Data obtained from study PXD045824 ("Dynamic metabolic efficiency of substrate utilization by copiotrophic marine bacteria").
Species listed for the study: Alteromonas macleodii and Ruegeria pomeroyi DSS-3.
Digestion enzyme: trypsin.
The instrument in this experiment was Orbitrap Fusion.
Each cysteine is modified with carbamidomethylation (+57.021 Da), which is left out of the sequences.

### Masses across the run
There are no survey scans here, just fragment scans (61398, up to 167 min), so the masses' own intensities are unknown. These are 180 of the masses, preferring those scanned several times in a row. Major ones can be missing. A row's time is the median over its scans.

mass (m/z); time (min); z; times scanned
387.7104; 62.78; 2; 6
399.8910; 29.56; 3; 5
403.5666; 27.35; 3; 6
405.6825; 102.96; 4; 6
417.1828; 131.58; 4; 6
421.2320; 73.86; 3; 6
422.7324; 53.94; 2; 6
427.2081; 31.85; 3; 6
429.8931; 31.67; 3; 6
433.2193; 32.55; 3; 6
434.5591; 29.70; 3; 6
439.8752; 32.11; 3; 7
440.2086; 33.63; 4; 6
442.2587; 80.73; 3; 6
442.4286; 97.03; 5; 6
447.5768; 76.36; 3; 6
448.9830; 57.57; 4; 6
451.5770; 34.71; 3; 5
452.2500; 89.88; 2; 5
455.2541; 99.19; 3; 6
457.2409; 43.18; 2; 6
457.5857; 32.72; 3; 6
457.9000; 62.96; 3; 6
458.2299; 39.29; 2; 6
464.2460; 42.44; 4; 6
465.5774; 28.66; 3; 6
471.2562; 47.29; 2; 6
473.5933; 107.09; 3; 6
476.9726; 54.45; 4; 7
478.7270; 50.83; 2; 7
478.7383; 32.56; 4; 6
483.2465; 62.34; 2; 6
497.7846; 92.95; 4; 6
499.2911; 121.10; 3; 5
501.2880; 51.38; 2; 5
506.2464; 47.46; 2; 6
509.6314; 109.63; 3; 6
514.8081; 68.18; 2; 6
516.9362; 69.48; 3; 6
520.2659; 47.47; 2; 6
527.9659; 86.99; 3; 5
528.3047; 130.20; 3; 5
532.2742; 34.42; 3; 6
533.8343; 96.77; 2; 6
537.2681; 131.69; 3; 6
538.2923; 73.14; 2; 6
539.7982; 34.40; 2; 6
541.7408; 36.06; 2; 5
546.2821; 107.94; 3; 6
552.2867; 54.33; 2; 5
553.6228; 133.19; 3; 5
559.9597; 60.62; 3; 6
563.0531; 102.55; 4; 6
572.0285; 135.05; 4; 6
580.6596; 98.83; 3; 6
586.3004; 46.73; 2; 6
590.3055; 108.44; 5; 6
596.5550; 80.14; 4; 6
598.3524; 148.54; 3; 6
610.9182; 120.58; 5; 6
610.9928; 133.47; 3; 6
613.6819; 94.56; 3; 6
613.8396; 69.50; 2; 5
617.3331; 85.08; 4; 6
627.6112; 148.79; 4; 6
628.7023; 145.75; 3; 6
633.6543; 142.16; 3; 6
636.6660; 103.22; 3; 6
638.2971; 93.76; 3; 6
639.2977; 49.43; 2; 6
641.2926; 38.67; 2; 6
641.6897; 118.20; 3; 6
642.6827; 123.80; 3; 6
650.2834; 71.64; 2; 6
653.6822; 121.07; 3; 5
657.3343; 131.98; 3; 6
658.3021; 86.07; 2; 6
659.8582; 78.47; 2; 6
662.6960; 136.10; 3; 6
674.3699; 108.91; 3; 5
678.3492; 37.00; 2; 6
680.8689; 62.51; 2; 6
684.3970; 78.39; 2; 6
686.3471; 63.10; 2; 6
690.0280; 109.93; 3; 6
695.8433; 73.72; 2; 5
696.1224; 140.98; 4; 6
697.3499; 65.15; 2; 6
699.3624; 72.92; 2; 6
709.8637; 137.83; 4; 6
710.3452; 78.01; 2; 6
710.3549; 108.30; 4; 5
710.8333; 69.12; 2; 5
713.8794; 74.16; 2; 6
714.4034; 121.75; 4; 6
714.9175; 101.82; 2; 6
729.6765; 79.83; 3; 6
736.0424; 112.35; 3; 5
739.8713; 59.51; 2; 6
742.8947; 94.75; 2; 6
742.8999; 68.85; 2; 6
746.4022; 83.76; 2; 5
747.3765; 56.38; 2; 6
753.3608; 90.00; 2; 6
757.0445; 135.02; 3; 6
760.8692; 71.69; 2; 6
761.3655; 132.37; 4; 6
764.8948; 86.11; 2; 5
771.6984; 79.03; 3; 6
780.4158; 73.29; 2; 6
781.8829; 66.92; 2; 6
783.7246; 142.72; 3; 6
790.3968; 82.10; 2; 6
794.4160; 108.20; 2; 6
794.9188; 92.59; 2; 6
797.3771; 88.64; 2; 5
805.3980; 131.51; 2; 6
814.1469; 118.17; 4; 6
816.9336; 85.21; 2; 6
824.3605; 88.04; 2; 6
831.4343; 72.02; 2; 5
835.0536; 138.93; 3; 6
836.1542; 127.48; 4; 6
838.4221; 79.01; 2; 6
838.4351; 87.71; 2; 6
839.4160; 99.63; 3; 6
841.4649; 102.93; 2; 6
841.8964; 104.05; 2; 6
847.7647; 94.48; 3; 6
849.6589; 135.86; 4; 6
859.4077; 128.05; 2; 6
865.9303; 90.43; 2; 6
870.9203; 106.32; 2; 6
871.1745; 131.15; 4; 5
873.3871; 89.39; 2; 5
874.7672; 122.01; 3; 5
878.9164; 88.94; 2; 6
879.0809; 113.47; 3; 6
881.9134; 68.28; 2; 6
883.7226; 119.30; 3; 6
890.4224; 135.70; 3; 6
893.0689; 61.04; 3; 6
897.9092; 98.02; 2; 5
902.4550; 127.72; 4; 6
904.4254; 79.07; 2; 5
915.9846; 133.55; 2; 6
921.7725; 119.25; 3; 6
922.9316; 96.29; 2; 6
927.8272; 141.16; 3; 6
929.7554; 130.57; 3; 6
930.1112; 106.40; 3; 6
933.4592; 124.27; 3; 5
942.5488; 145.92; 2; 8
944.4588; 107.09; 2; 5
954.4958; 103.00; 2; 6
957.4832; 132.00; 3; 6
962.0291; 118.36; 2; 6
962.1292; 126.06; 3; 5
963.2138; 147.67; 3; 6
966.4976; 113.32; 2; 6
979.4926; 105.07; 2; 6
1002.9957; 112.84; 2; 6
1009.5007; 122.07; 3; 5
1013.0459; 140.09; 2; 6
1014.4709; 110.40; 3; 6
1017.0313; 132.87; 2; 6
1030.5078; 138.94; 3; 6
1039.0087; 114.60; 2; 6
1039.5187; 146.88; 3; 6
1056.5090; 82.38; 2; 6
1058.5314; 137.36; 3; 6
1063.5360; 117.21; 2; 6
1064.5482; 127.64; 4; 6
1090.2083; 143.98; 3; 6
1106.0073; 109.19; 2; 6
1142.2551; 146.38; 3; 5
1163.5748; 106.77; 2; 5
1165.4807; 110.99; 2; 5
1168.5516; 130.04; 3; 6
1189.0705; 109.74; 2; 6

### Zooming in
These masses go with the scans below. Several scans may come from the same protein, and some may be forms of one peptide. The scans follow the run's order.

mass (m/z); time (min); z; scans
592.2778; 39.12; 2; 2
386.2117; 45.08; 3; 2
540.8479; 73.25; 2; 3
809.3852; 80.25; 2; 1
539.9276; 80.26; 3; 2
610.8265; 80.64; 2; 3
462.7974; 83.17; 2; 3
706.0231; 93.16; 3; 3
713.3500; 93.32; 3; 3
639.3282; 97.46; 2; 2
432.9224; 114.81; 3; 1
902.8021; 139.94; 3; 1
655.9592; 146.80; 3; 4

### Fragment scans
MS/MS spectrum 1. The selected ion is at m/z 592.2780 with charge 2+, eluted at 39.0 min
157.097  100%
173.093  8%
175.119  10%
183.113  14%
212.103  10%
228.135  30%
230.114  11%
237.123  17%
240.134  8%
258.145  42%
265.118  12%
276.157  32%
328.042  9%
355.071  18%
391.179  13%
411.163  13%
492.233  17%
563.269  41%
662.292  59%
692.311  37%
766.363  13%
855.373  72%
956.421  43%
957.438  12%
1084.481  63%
Call: VGATYEATDEK (0.99)
Assigned peaks:
m/z 157.097: b2
m/z 855.373: y7
m/z 1084.481: y10
m/z 956.421: y8
m/z 258.145: y2-H2O
m/z 563.269: y5
m/z 692.311: y6
m/z 276.157: y2
m/z 228.135: b3
m/z 237.123: int(TY-CO)
m/z 492.233: y4
m/z 391.179: y3
m/z 265.118: int(TY)
m/z 230.114: int(GAT)
m/z 212.103: int(GAT-H2O)
m/z 173.093: int(AT)

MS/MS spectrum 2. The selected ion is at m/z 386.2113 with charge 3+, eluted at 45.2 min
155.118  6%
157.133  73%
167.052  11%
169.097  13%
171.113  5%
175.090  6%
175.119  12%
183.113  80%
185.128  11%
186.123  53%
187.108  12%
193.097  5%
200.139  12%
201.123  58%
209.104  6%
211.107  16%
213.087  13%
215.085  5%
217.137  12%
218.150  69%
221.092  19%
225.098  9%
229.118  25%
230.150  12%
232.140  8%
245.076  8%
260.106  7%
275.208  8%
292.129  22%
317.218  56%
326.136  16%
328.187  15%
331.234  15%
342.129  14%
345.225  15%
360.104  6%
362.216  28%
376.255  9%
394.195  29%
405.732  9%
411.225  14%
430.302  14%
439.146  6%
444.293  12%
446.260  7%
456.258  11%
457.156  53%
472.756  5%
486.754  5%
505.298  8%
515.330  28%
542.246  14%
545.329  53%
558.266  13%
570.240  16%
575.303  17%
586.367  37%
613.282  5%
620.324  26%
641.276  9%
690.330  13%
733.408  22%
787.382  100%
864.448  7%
Call: ALGKPDEDIAK (0.99)
Assigned peaks:
m/z 787.382: y7
m/z 157.133: a2
m/z 218.150: y2
m/z 201.123: y2-NH3
m/z 457.156: int(PDED)
m/z 394.195: y7++
m/z 575.303: y5
m/z 570.240: int(PDEDI)
m/z 331.234: y3
m/z 342.129: int(PDE)
m/z 690.330: y6
m/z 200.139: y2-H2O
m/z 185.128: b2
m/z 641.276: int(PDEDIA)
m/z 446.260: y4
m/z 360.104: int(DED)
m/z 486.754: y9++

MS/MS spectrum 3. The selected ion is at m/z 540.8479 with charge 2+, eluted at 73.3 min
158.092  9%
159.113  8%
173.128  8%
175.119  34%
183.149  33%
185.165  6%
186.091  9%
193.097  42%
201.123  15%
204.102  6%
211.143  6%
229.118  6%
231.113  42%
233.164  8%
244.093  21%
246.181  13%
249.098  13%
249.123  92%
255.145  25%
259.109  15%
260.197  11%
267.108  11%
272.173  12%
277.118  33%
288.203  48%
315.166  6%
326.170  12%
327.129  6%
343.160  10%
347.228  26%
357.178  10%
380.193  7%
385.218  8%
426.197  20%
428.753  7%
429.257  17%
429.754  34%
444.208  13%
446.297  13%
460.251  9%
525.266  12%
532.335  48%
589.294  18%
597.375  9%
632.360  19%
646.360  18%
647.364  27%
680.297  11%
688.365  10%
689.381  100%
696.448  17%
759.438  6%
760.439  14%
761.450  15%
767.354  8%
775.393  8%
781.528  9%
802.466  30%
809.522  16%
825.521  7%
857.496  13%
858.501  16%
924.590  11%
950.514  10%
Call: RVEIVVIPR (0.99)
Assigned peaks:
m/z 532.335: precursor-NH3++
m/z 175.119: y1
m/z 255.145: y2-NH3
m/z 696.448: b6
m/z 809.522: b7
m/z 272.173: y2
m/z 924.590: y8
m/z 158.092: y1-NH3
m/z 781.528: a7
m/z 597.375: b5
m/z 385.218: b3
m/z 825.521: y7
Looks chimeric with: EFIGGEVTVK, charge 2, m/z 539.79; its peaks: y2 246.181, b2 277.118, y3 347.228, y4 446.297, y6 632.360, y7 689.381, y8 802.466

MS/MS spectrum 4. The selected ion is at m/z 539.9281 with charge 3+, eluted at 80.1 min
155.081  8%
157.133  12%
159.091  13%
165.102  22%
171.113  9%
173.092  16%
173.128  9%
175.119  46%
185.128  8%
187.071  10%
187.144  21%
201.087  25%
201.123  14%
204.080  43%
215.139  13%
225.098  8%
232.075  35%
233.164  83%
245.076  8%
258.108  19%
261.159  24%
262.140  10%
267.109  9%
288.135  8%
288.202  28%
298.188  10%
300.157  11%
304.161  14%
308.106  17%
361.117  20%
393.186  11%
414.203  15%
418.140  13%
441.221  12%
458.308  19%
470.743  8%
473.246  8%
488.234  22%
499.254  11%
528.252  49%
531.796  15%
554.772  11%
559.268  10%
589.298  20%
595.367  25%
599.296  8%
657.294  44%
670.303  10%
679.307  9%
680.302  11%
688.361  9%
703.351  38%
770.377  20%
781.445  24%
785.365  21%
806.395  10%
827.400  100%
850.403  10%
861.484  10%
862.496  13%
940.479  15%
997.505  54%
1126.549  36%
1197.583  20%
Call: IFCAEGLGLESHER (0.99)
Assigned peaks:
m/z 827.400: y7
m/z 233.164: a2
m/z 997.505: y9
m/z 528.252: y4
m/z 175.119: y1
m/z 657.294: y5
m/z 204.080: int(CA-CO)
m/z 1126.549: y10
m/z 232.075: int(CA)
m/z 261.159: b2
m/z 1197.583: y11
m/z 361.117: int(CAE)
m/z 770.377: y6
m/z 258.108: int(AEG)
m/z 308.106: int(FC)
m/z 940.479: y8
m/z 414.203: y7++
m/z 304.161: y2
m/z 418.140: int(CAEG)
m/z 441.221: y3
m/z 554.772: y10-H2O++
m/z 499.254: y9++
m/z 670.303: y12-H2O++
m/z 187.071: int(EG)
m/z 171.113: int(GL)
m/z 267.109: int(HE)
m/z 679.307: y12++
m/z 470.743: y8++
m/z 225.098: int(SH)
m/z 599.296: y11++
Looks chimeric with: EAVWHGLIR, charge 2, m/z 540.80; its peaks: b2 201.087, y2 288.202, b3 300.157, y4 458.308, y5 595.367, y6 781.445

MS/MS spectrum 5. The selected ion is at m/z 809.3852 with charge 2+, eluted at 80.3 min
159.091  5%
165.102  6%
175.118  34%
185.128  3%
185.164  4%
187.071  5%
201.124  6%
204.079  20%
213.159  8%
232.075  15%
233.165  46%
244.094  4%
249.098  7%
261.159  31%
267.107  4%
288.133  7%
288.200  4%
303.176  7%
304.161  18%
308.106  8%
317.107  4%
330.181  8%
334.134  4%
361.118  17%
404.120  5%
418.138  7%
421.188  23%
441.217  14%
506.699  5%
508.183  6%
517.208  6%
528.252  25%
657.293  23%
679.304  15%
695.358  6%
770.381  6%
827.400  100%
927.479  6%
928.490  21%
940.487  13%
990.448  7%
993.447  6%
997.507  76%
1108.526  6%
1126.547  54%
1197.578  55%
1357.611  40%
Same neutral mass as scan 4, in a different charge state and at about the same time. Recurring here: that scan's y5, y6, y7, y8, y9, y10, y11 and y12++.
Call: IFCAEGLGLESHER (0.99)
Assigned peaks:
m/z 827.400: y7
m/z 997.507: y9
m/z 1197.578: y11
m/z 1126.547: y10
m/z 233.165: a2
m/z 1357.611: y12
m/z 175.118: y1
m/z 261.159: b2
m/z 528.252: y4
m/z 421.188: b3
m/z 657.293: y5
m/z 204.079: int(CA-CO)
m/z 304.161: y2
m/z 361.118: int(CAE)
m/z 679.304: y12++
m/z 232.075: int(CA)
m/z 441.217: y3
m/z 940.487: y8
m/z 308.106: int(FC)
m/z 418.138: int(CAEG)
m/z 249.098: int(HE-H2O)
m/z 1108.526: y10-H2O
m/z 770.381: y6
m/z 508.183: int(FCAE)
m/z 187.071: int(EG)
m/z 267.107: int(HE)

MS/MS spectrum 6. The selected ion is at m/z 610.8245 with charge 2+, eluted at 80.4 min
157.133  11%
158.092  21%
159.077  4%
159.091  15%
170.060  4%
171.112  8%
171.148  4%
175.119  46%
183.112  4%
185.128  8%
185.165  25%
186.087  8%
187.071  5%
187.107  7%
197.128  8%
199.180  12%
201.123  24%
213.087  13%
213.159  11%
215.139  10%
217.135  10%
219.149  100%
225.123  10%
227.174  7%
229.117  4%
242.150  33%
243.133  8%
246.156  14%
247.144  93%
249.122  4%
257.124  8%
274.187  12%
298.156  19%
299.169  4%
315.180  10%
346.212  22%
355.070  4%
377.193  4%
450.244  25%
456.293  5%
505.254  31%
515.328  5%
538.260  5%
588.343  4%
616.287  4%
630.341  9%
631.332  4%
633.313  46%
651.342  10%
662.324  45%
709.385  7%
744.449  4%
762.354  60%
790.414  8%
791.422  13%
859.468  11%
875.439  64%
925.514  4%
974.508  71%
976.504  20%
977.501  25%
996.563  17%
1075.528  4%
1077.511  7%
Call: FVVLEQGAMAR (0.99)
Assigned peaks:
m/z 219.149: a2
m/z 247.144: b2
m/z 974.508: y9
m/z 875.439: y8
m/z 762.354: y7
m/z 175.119: y1
m/z 633.313: y6
m/z 505.254: y5
m/z 185.165: int(VL-CO)
m/z 346.212: b3
m/z 158.092: y1-NH3
m/z 246.156: y2
m/z 213.159: int(VL)
m/z 225.123: int(LE-H2O)
m/z 215.139: int(LE-CO)
m/z 186.087: int(QG)
m/z 243.133: int(LE)
m/z 257.124: int(QGA)
m/z 616.287: y6-NH3
m/z 588.343: b5
m/z 377.193: y3
Looks chimeric with: LQWKPDFGAR, charge 2, m/z 609.32; its peaks: b2 242.150, y4 450.244, y6 662.324, y7 790.414, y8 976.504

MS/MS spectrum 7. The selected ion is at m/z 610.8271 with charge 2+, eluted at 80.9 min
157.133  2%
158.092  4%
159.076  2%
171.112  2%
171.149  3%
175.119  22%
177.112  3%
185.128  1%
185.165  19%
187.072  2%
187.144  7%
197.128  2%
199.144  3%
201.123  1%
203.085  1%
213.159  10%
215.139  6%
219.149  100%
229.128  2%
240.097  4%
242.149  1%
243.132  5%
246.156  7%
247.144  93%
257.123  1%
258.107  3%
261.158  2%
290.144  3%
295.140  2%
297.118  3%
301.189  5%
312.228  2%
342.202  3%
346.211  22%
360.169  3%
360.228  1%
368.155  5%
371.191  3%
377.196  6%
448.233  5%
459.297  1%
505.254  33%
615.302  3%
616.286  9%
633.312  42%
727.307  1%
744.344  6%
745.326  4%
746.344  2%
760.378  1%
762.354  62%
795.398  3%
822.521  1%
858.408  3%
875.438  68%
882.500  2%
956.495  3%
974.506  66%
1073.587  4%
Same precursor as scan 6. Shared peaks include that scan's y1, y2, y3, y5, y6, y7, y8 and y9.
Call: FVVLEQGAMAR (0.99)
Assigned peaks:
m/z 219.149: a2
m/z 247.144: b2
m/z 875.438: y8
m/z 974.506: y9
m/z 762.354: y7
m/z 633.312: y6
m/z 505.254: y5
m/z 346.211: b3
m/z 175.119: y1
m/z 185.165: int(VL-CO)
m/z 213.159: int(VL)
m/z 616.286: y6-NH3
m/z 246.156: y2
m/z 744.344: y7-H2O
m/z 215.139: int(LE-CO)
m/z 377.196: y3
m/z 448.233: y4
m/z 243.132: int(LE)
m/z 745.326: y7-NH3
m/z 158.092: y1-NH3
m/z 240.097: int(EQ-H2O)
m/z 199.144: int(VV)
m/z 956.495: y9-H2O
m/z 342.202: int(VLE)
m/z 258.107: int(EQ)
m/z 360.169: y3-NH3
m/z 371.191: int(LEQ)
m/z 171.149: int(VV-CO)
m/z 858.408: y8-NH3
m/z 229.128: y2-NH3
m/z 312.228: int(VVL)
m/z 257.123: int(QGA)
m/z 459.297: b4
m/z 203.085: int(AM)

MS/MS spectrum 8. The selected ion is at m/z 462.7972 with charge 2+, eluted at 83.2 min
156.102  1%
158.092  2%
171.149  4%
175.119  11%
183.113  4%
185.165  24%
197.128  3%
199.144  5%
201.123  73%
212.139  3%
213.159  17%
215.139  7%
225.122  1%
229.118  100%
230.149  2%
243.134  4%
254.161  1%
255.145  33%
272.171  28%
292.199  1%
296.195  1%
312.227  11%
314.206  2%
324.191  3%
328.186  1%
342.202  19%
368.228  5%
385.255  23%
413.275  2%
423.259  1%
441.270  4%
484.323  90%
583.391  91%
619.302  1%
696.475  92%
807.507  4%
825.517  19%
Relative to scan 3, this peptide measures about 156.10 Da lighter. Recurring here: scan 3's y1, y2 and y7. Shifted by that mass: scan 3's b3 to 229.118 (b2 here), b5 to 441.270 (b4 here).
Call: VEIVVIPR (0.99)
Assigned peaks:
m/z 229.118: b2
m/z 696.475: y6
m/z 583.391: y5
m/z 484.323: y4
m/z 201.123: a2
m/z 255.145: y2-NH3
m/z 272.171: y2
m/z 185.165: int(IV-CO)
m/z 385.255: y3
m/z 825.517: y7
m/z 342.202: b3
m/z 213.159: int(IV)
m/z 175.119: y1
m/z 312.227: int(IVV)
m/z 215.139: int(EI-CO)
m/z 199.144: int(VV)
m/z 368.228: y3-NH3
m/z 807.507: y7-H2O
m/z 441.270: b4
m/z 243.134: int(EI)
m/z 171.149: int(VV-CO)
m/z 324.191: b3-H2O
m/z 158.092: y1-NH3
m/z 314.206: a3
m/z 413.275: a4
m/z 292.199: y5++
m/z 254.161: y2-H2O
m/z 423.259: b4-H2O
m/z 225.122: int(EI-H2O)

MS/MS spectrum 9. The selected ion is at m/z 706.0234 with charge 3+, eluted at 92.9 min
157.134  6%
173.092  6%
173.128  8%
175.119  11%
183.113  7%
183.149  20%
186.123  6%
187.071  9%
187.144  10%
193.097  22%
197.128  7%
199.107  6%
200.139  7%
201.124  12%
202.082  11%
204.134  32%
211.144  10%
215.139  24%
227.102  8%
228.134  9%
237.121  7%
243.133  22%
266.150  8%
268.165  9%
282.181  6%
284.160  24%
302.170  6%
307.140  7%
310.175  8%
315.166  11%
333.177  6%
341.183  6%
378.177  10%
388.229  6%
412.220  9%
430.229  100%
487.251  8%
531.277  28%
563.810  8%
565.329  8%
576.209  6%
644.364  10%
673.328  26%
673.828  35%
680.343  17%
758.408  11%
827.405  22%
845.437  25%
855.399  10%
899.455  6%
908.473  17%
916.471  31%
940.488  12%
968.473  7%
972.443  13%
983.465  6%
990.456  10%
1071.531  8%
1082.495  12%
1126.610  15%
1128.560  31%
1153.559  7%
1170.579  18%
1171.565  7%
Call: ISTLGMGENSPIASNLTPEGK (0.99)
Assigned peaks:
m/z 430.229: y4
m/z 204.134: y2
m/z 916.471: y9
m/z 531.277: y5
m/z 845.437: y8
m/z 284.160: b3-H2O
m/z 215.139: int(TL)
m/z 183.149: int(PI-CO)
m/z 1126.610: y11
m/z 972.443: b10-H2O
m/z 201.124: b2
m/z 315.166: y3-H2O
m/z 758.408: y7
m/z 202.082: int(NS)
m/z 187.144: int(TL-CO)
m/z 990.456: b10
m/z 644.364: y6
m/z 211.144: int(PI)
m/z 228.134: int(NL)
m/z 412.220: y4-H2O
m/z 187.071: int(GE)
m/z 227.102: int(PE)
m/z 563.810: y11++
m/z 173.128: a2
m/z 200.139: int(NL-CO)
m/z 183.113: b2-H2O
m/z 197.128: int(TL-H2O)
m/z 186.123: y2-H2O
m/z 333.177: y3
m/z 199.107: int(TP)
m/z 282.181: int(PIA)
m/z 899.455: y9-NH3
m/z 302.170: b3
Looks chimeric with: IETELFYEGGVR, charge 2, m/z 706.85; its peaks: y1 175.119, b2 243.133, y4 388.229, y7 827.405, y8 940.488, y10 1170.579

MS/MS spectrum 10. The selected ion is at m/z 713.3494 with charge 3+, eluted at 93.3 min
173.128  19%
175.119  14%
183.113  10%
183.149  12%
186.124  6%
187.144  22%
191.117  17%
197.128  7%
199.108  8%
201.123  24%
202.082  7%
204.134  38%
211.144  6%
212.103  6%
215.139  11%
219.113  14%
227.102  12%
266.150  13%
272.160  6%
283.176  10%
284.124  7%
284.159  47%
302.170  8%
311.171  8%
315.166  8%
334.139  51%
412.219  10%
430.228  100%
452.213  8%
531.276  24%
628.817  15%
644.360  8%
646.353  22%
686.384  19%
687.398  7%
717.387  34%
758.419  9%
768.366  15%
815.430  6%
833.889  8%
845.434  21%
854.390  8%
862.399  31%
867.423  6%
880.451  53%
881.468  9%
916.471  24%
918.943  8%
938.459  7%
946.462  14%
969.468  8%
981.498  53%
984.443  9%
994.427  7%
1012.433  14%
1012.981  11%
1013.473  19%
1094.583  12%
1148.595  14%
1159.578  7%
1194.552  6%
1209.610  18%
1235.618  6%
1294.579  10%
Relative to scan 9, the neutral mass is about 21.98 Da heavier. Shared peaks include scan 9's b2, b3, y2, y4, y5, y6, y8 and y9. Shifted by that mass: scan 9's b10 to 1012.433.
Call: ISTLGMGENSPIASNLTPEGK plus a sodium ion in place of a proton (+21.982 Da), site not determined (0.90)
Assigned peaks:
m/z 430.228: y4
m/z 284.159: b3-H2O
m/z 204.134: y2
m/z 862.399: y17++
m/z 531.276: y5
m/z 916.471: y9
m/z 201.123: b2
m/z 187.144: int(TL-CO)
m/z 845.434: y8
m/z 173.128: a2
m/z 768.366: y15++
m/z 1012.433: b10
m/z 227.102: int(PE)
m/z 183.149: int(PI-CO)
m/z 215.139: int(TL)
m/z 1012.981: y20++
m/z 412.219: y4-H2O
m/z 183.113: b2-H2O
m/z 984.443: a10
m/z 918.943: y18++
m/z 302.170: b3
m/z 833.889: y16++
m/z 315.166: y3-H2O
m/z 969.468: y19++
m/z 644.360: y6
m/z 199.108: int(TP)
m/z 994.427: b10-H2O
m/z 202.082: int(NS)
m/z 284.124: int(PEG)
m/z 197.128: int(TL-H2O)
m/z 186.124: y2-H2O
m/z 272.160: int(TLG)
m/z 211.144: int(PI)

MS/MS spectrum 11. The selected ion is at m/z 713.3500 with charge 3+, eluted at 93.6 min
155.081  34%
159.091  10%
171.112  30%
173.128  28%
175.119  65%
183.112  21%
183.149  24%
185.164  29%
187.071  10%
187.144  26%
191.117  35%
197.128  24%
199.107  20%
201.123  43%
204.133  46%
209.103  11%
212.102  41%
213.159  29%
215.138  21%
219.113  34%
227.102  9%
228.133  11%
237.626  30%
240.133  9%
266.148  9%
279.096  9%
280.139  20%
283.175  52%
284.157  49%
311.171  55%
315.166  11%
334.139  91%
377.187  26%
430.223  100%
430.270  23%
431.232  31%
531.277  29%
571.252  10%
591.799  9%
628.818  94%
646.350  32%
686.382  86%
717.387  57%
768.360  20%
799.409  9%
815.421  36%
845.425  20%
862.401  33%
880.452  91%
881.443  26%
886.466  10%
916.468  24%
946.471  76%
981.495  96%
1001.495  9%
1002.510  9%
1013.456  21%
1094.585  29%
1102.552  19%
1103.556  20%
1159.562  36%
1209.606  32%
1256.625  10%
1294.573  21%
Call: ISTLGMGENSPIASNLTPEGK + a sodium ion in place of a proton (+21.982 Da) (site open) (0.40)
Assigned peaks:
m/z 430.223: y4
m/z 284.157: b3-H2O
m/z 204.133: y2
m/z 201.123: b2
m/z 862.401: y17++
m/z 531.277: y5
m/z 173.128: a2
m/z 916.468: y9
m/z 183.112: b2-H2O
m/z 768.360: y15++
m/z 845.425: y8
m/z 315.166: y3-H2O

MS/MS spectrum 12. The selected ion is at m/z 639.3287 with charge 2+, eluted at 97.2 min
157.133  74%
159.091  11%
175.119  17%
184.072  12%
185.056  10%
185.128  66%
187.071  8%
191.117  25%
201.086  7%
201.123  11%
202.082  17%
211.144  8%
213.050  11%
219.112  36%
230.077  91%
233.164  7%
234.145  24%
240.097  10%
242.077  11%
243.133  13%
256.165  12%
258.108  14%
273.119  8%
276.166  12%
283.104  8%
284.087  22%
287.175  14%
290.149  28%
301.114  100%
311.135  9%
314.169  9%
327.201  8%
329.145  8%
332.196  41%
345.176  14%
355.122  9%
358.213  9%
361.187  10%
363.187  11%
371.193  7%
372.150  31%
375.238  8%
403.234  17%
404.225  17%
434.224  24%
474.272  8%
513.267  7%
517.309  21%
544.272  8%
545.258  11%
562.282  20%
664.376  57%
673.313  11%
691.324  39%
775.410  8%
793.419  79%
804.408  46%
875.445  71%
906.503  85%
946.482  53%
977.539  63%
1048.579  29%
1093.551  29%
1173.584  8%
Call: NDAALEFLQTR (0.99)
Assigned peaks:
m/z 301.114: b3
m/z 230.077: b2
m/z 906.503: y7
m/z 793.419: y6
m/z 157.133: int(AL-CO)
m/z 185.128: int(AL)
m/z 977.539: y8
m/z 664.376: y5
m/z 372.150: b4
m/z 1048.579: y9
m/z 284.087: b3-NH3
m/z 517.309: y4
m/z 404.225: y3
m/z 202.082: a2
m/z 175.119: y1
m/z 258.108: int(DAA)
m/z 243.133: int(LE)
m/z 256.165: int(AAL)
m/z 276.166: y2
m/z 213.050: b2-NH3
m/z 355.122: b4-NH3
m/z 314.169: int(ALE)
m/z 273.119: a3
m/z 187.071: int(DA)
m/z 283.104: b3-H2O
m/z 775.410: y6-H2O
m/z 371.193: int(DAAL)

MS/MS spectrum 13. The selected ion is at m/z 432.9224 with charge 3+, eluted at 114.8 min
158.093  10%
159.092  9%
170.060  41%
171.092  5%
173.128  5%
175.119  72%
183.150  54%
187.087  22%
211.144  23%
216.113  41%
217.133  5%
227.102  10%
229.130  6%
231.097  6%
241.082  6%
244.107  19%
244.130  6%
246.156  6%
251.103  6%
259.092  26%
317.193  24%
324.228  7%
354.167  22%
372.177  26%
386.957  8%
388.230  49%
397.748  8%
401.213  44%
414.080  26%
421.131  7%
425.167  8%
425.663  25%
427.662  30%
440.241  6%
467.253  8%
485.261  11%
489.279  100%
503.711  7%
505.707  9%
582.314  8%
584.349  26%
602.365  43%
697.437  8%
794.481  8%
Call: EELLPILTAAAR (0.99)
Assigned peaks:
m/z 489.279: y5
m/z 175.119: y1
m/z 183.150: int(LP-CO)
m/z 388.230: y4
m/z 602.365: y6
m/z 372.177: b3
m/z 259.092: b2
m/z 317.193: y3
m/z 211.144: int(LP)
m/z 354.167: b3-H2O
m/z 485.261: b4
m/z 158.093: y1-NH3
m/z 794.481: y8-H2O
m/z 397.748: y8-H2O++
m/z 582.314: b5
m/z 467.253: b4-H2O
m/z 697.437: y7-H2O
m/z 324.228: int(LLP)
m/z 241.082: b2-H2O
m/z 244.130: int(TAA)
m/z 246.156: y2
m/z 231.097: a2
m/z 229.130: y2-NH3

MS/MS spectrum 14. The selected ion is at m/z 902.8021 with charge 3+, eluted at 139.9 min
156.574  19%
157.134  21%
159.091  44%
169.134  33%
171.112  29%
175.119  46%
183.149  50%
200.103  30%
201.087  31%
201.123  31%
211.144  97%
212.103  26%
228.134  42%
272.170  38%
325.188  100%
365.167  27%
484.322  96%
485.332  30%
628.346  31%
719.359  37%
Call: no peptide assigned

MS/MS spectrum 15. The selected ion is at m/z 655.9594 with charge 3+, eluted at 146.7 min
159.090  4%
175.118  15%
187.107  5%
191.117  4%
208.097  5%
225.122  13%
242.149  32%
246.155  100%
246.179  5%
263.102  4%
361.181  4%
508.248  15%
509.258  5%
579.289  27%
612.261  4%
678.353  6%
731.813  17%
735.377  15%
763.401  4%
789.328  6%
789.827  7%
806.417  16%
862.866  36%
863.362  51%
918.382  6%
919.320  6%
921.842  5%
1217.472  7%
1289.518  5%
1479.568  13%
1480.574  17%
Call: unassigned

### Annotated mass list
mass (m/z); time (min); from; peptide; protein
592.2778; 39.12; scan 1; VGATYEATDEK; soxF
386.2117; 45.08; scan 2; ALGKPDEDIAK; Putative NAD(P)H nitroreductase (Q5LUW7)
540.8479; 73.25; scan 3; RVEIVVIPR; OmpA domain protein (Q5LMI7)
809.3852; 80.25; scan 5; IFCAEGLGLESHER; Putative NAD(P)H nitroreductase (Q5LUW7)
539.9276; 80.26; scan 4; IFCAEGLGLESHER; Putative NAD(P)H nitroreductase (Q5LUW7)
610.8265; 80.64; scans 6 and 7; FVVLEQGAMAR; Putative NAD(P)H nitroreductase (Q5LUW7)
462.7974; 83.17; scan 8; VEIVVIPR; OmpA domain protein (Q5LMI7)
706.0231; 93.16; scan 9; ISTLGMGENSPIASNLTPEGK; OmpA domain protein (Q5LMI7)
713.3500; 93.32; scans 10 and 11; ISTLGMGENSPIASNLTPEGK and a sodium ion in place of a proton (+21.982 Da), position not fixed by the fragments; OmpA domain protein (Q5LMI7)
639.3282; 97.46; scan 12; NDAALEFLQTR; Putative NAD(P)H nitroreductase (Q5LUW7)
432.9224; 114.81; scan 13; EELLPILTAAAR; Putative NAD(P)H nitroreductase (Q5LUW7)
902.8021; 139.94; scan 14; no label; -
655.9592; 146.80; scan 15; no label; -

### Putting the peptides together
- Scans 2, 4, 5, 6, 7, 12 and 13: 5 peptides of Putative NAD(P)H nitroreductase (SPO0935, Q5LUW7). These scans cover residues 5-15, 31-42, 54-64, 75-85 and 148-161 of its 192 residues.
- Scans 3, 8, 9 and 10: 3 peptides of OmpA domain protein (SPO3576, Q5LMI7). These scans cover residues 187-207 and 212-220 of its 221 residues. Scan 11 may belong here too.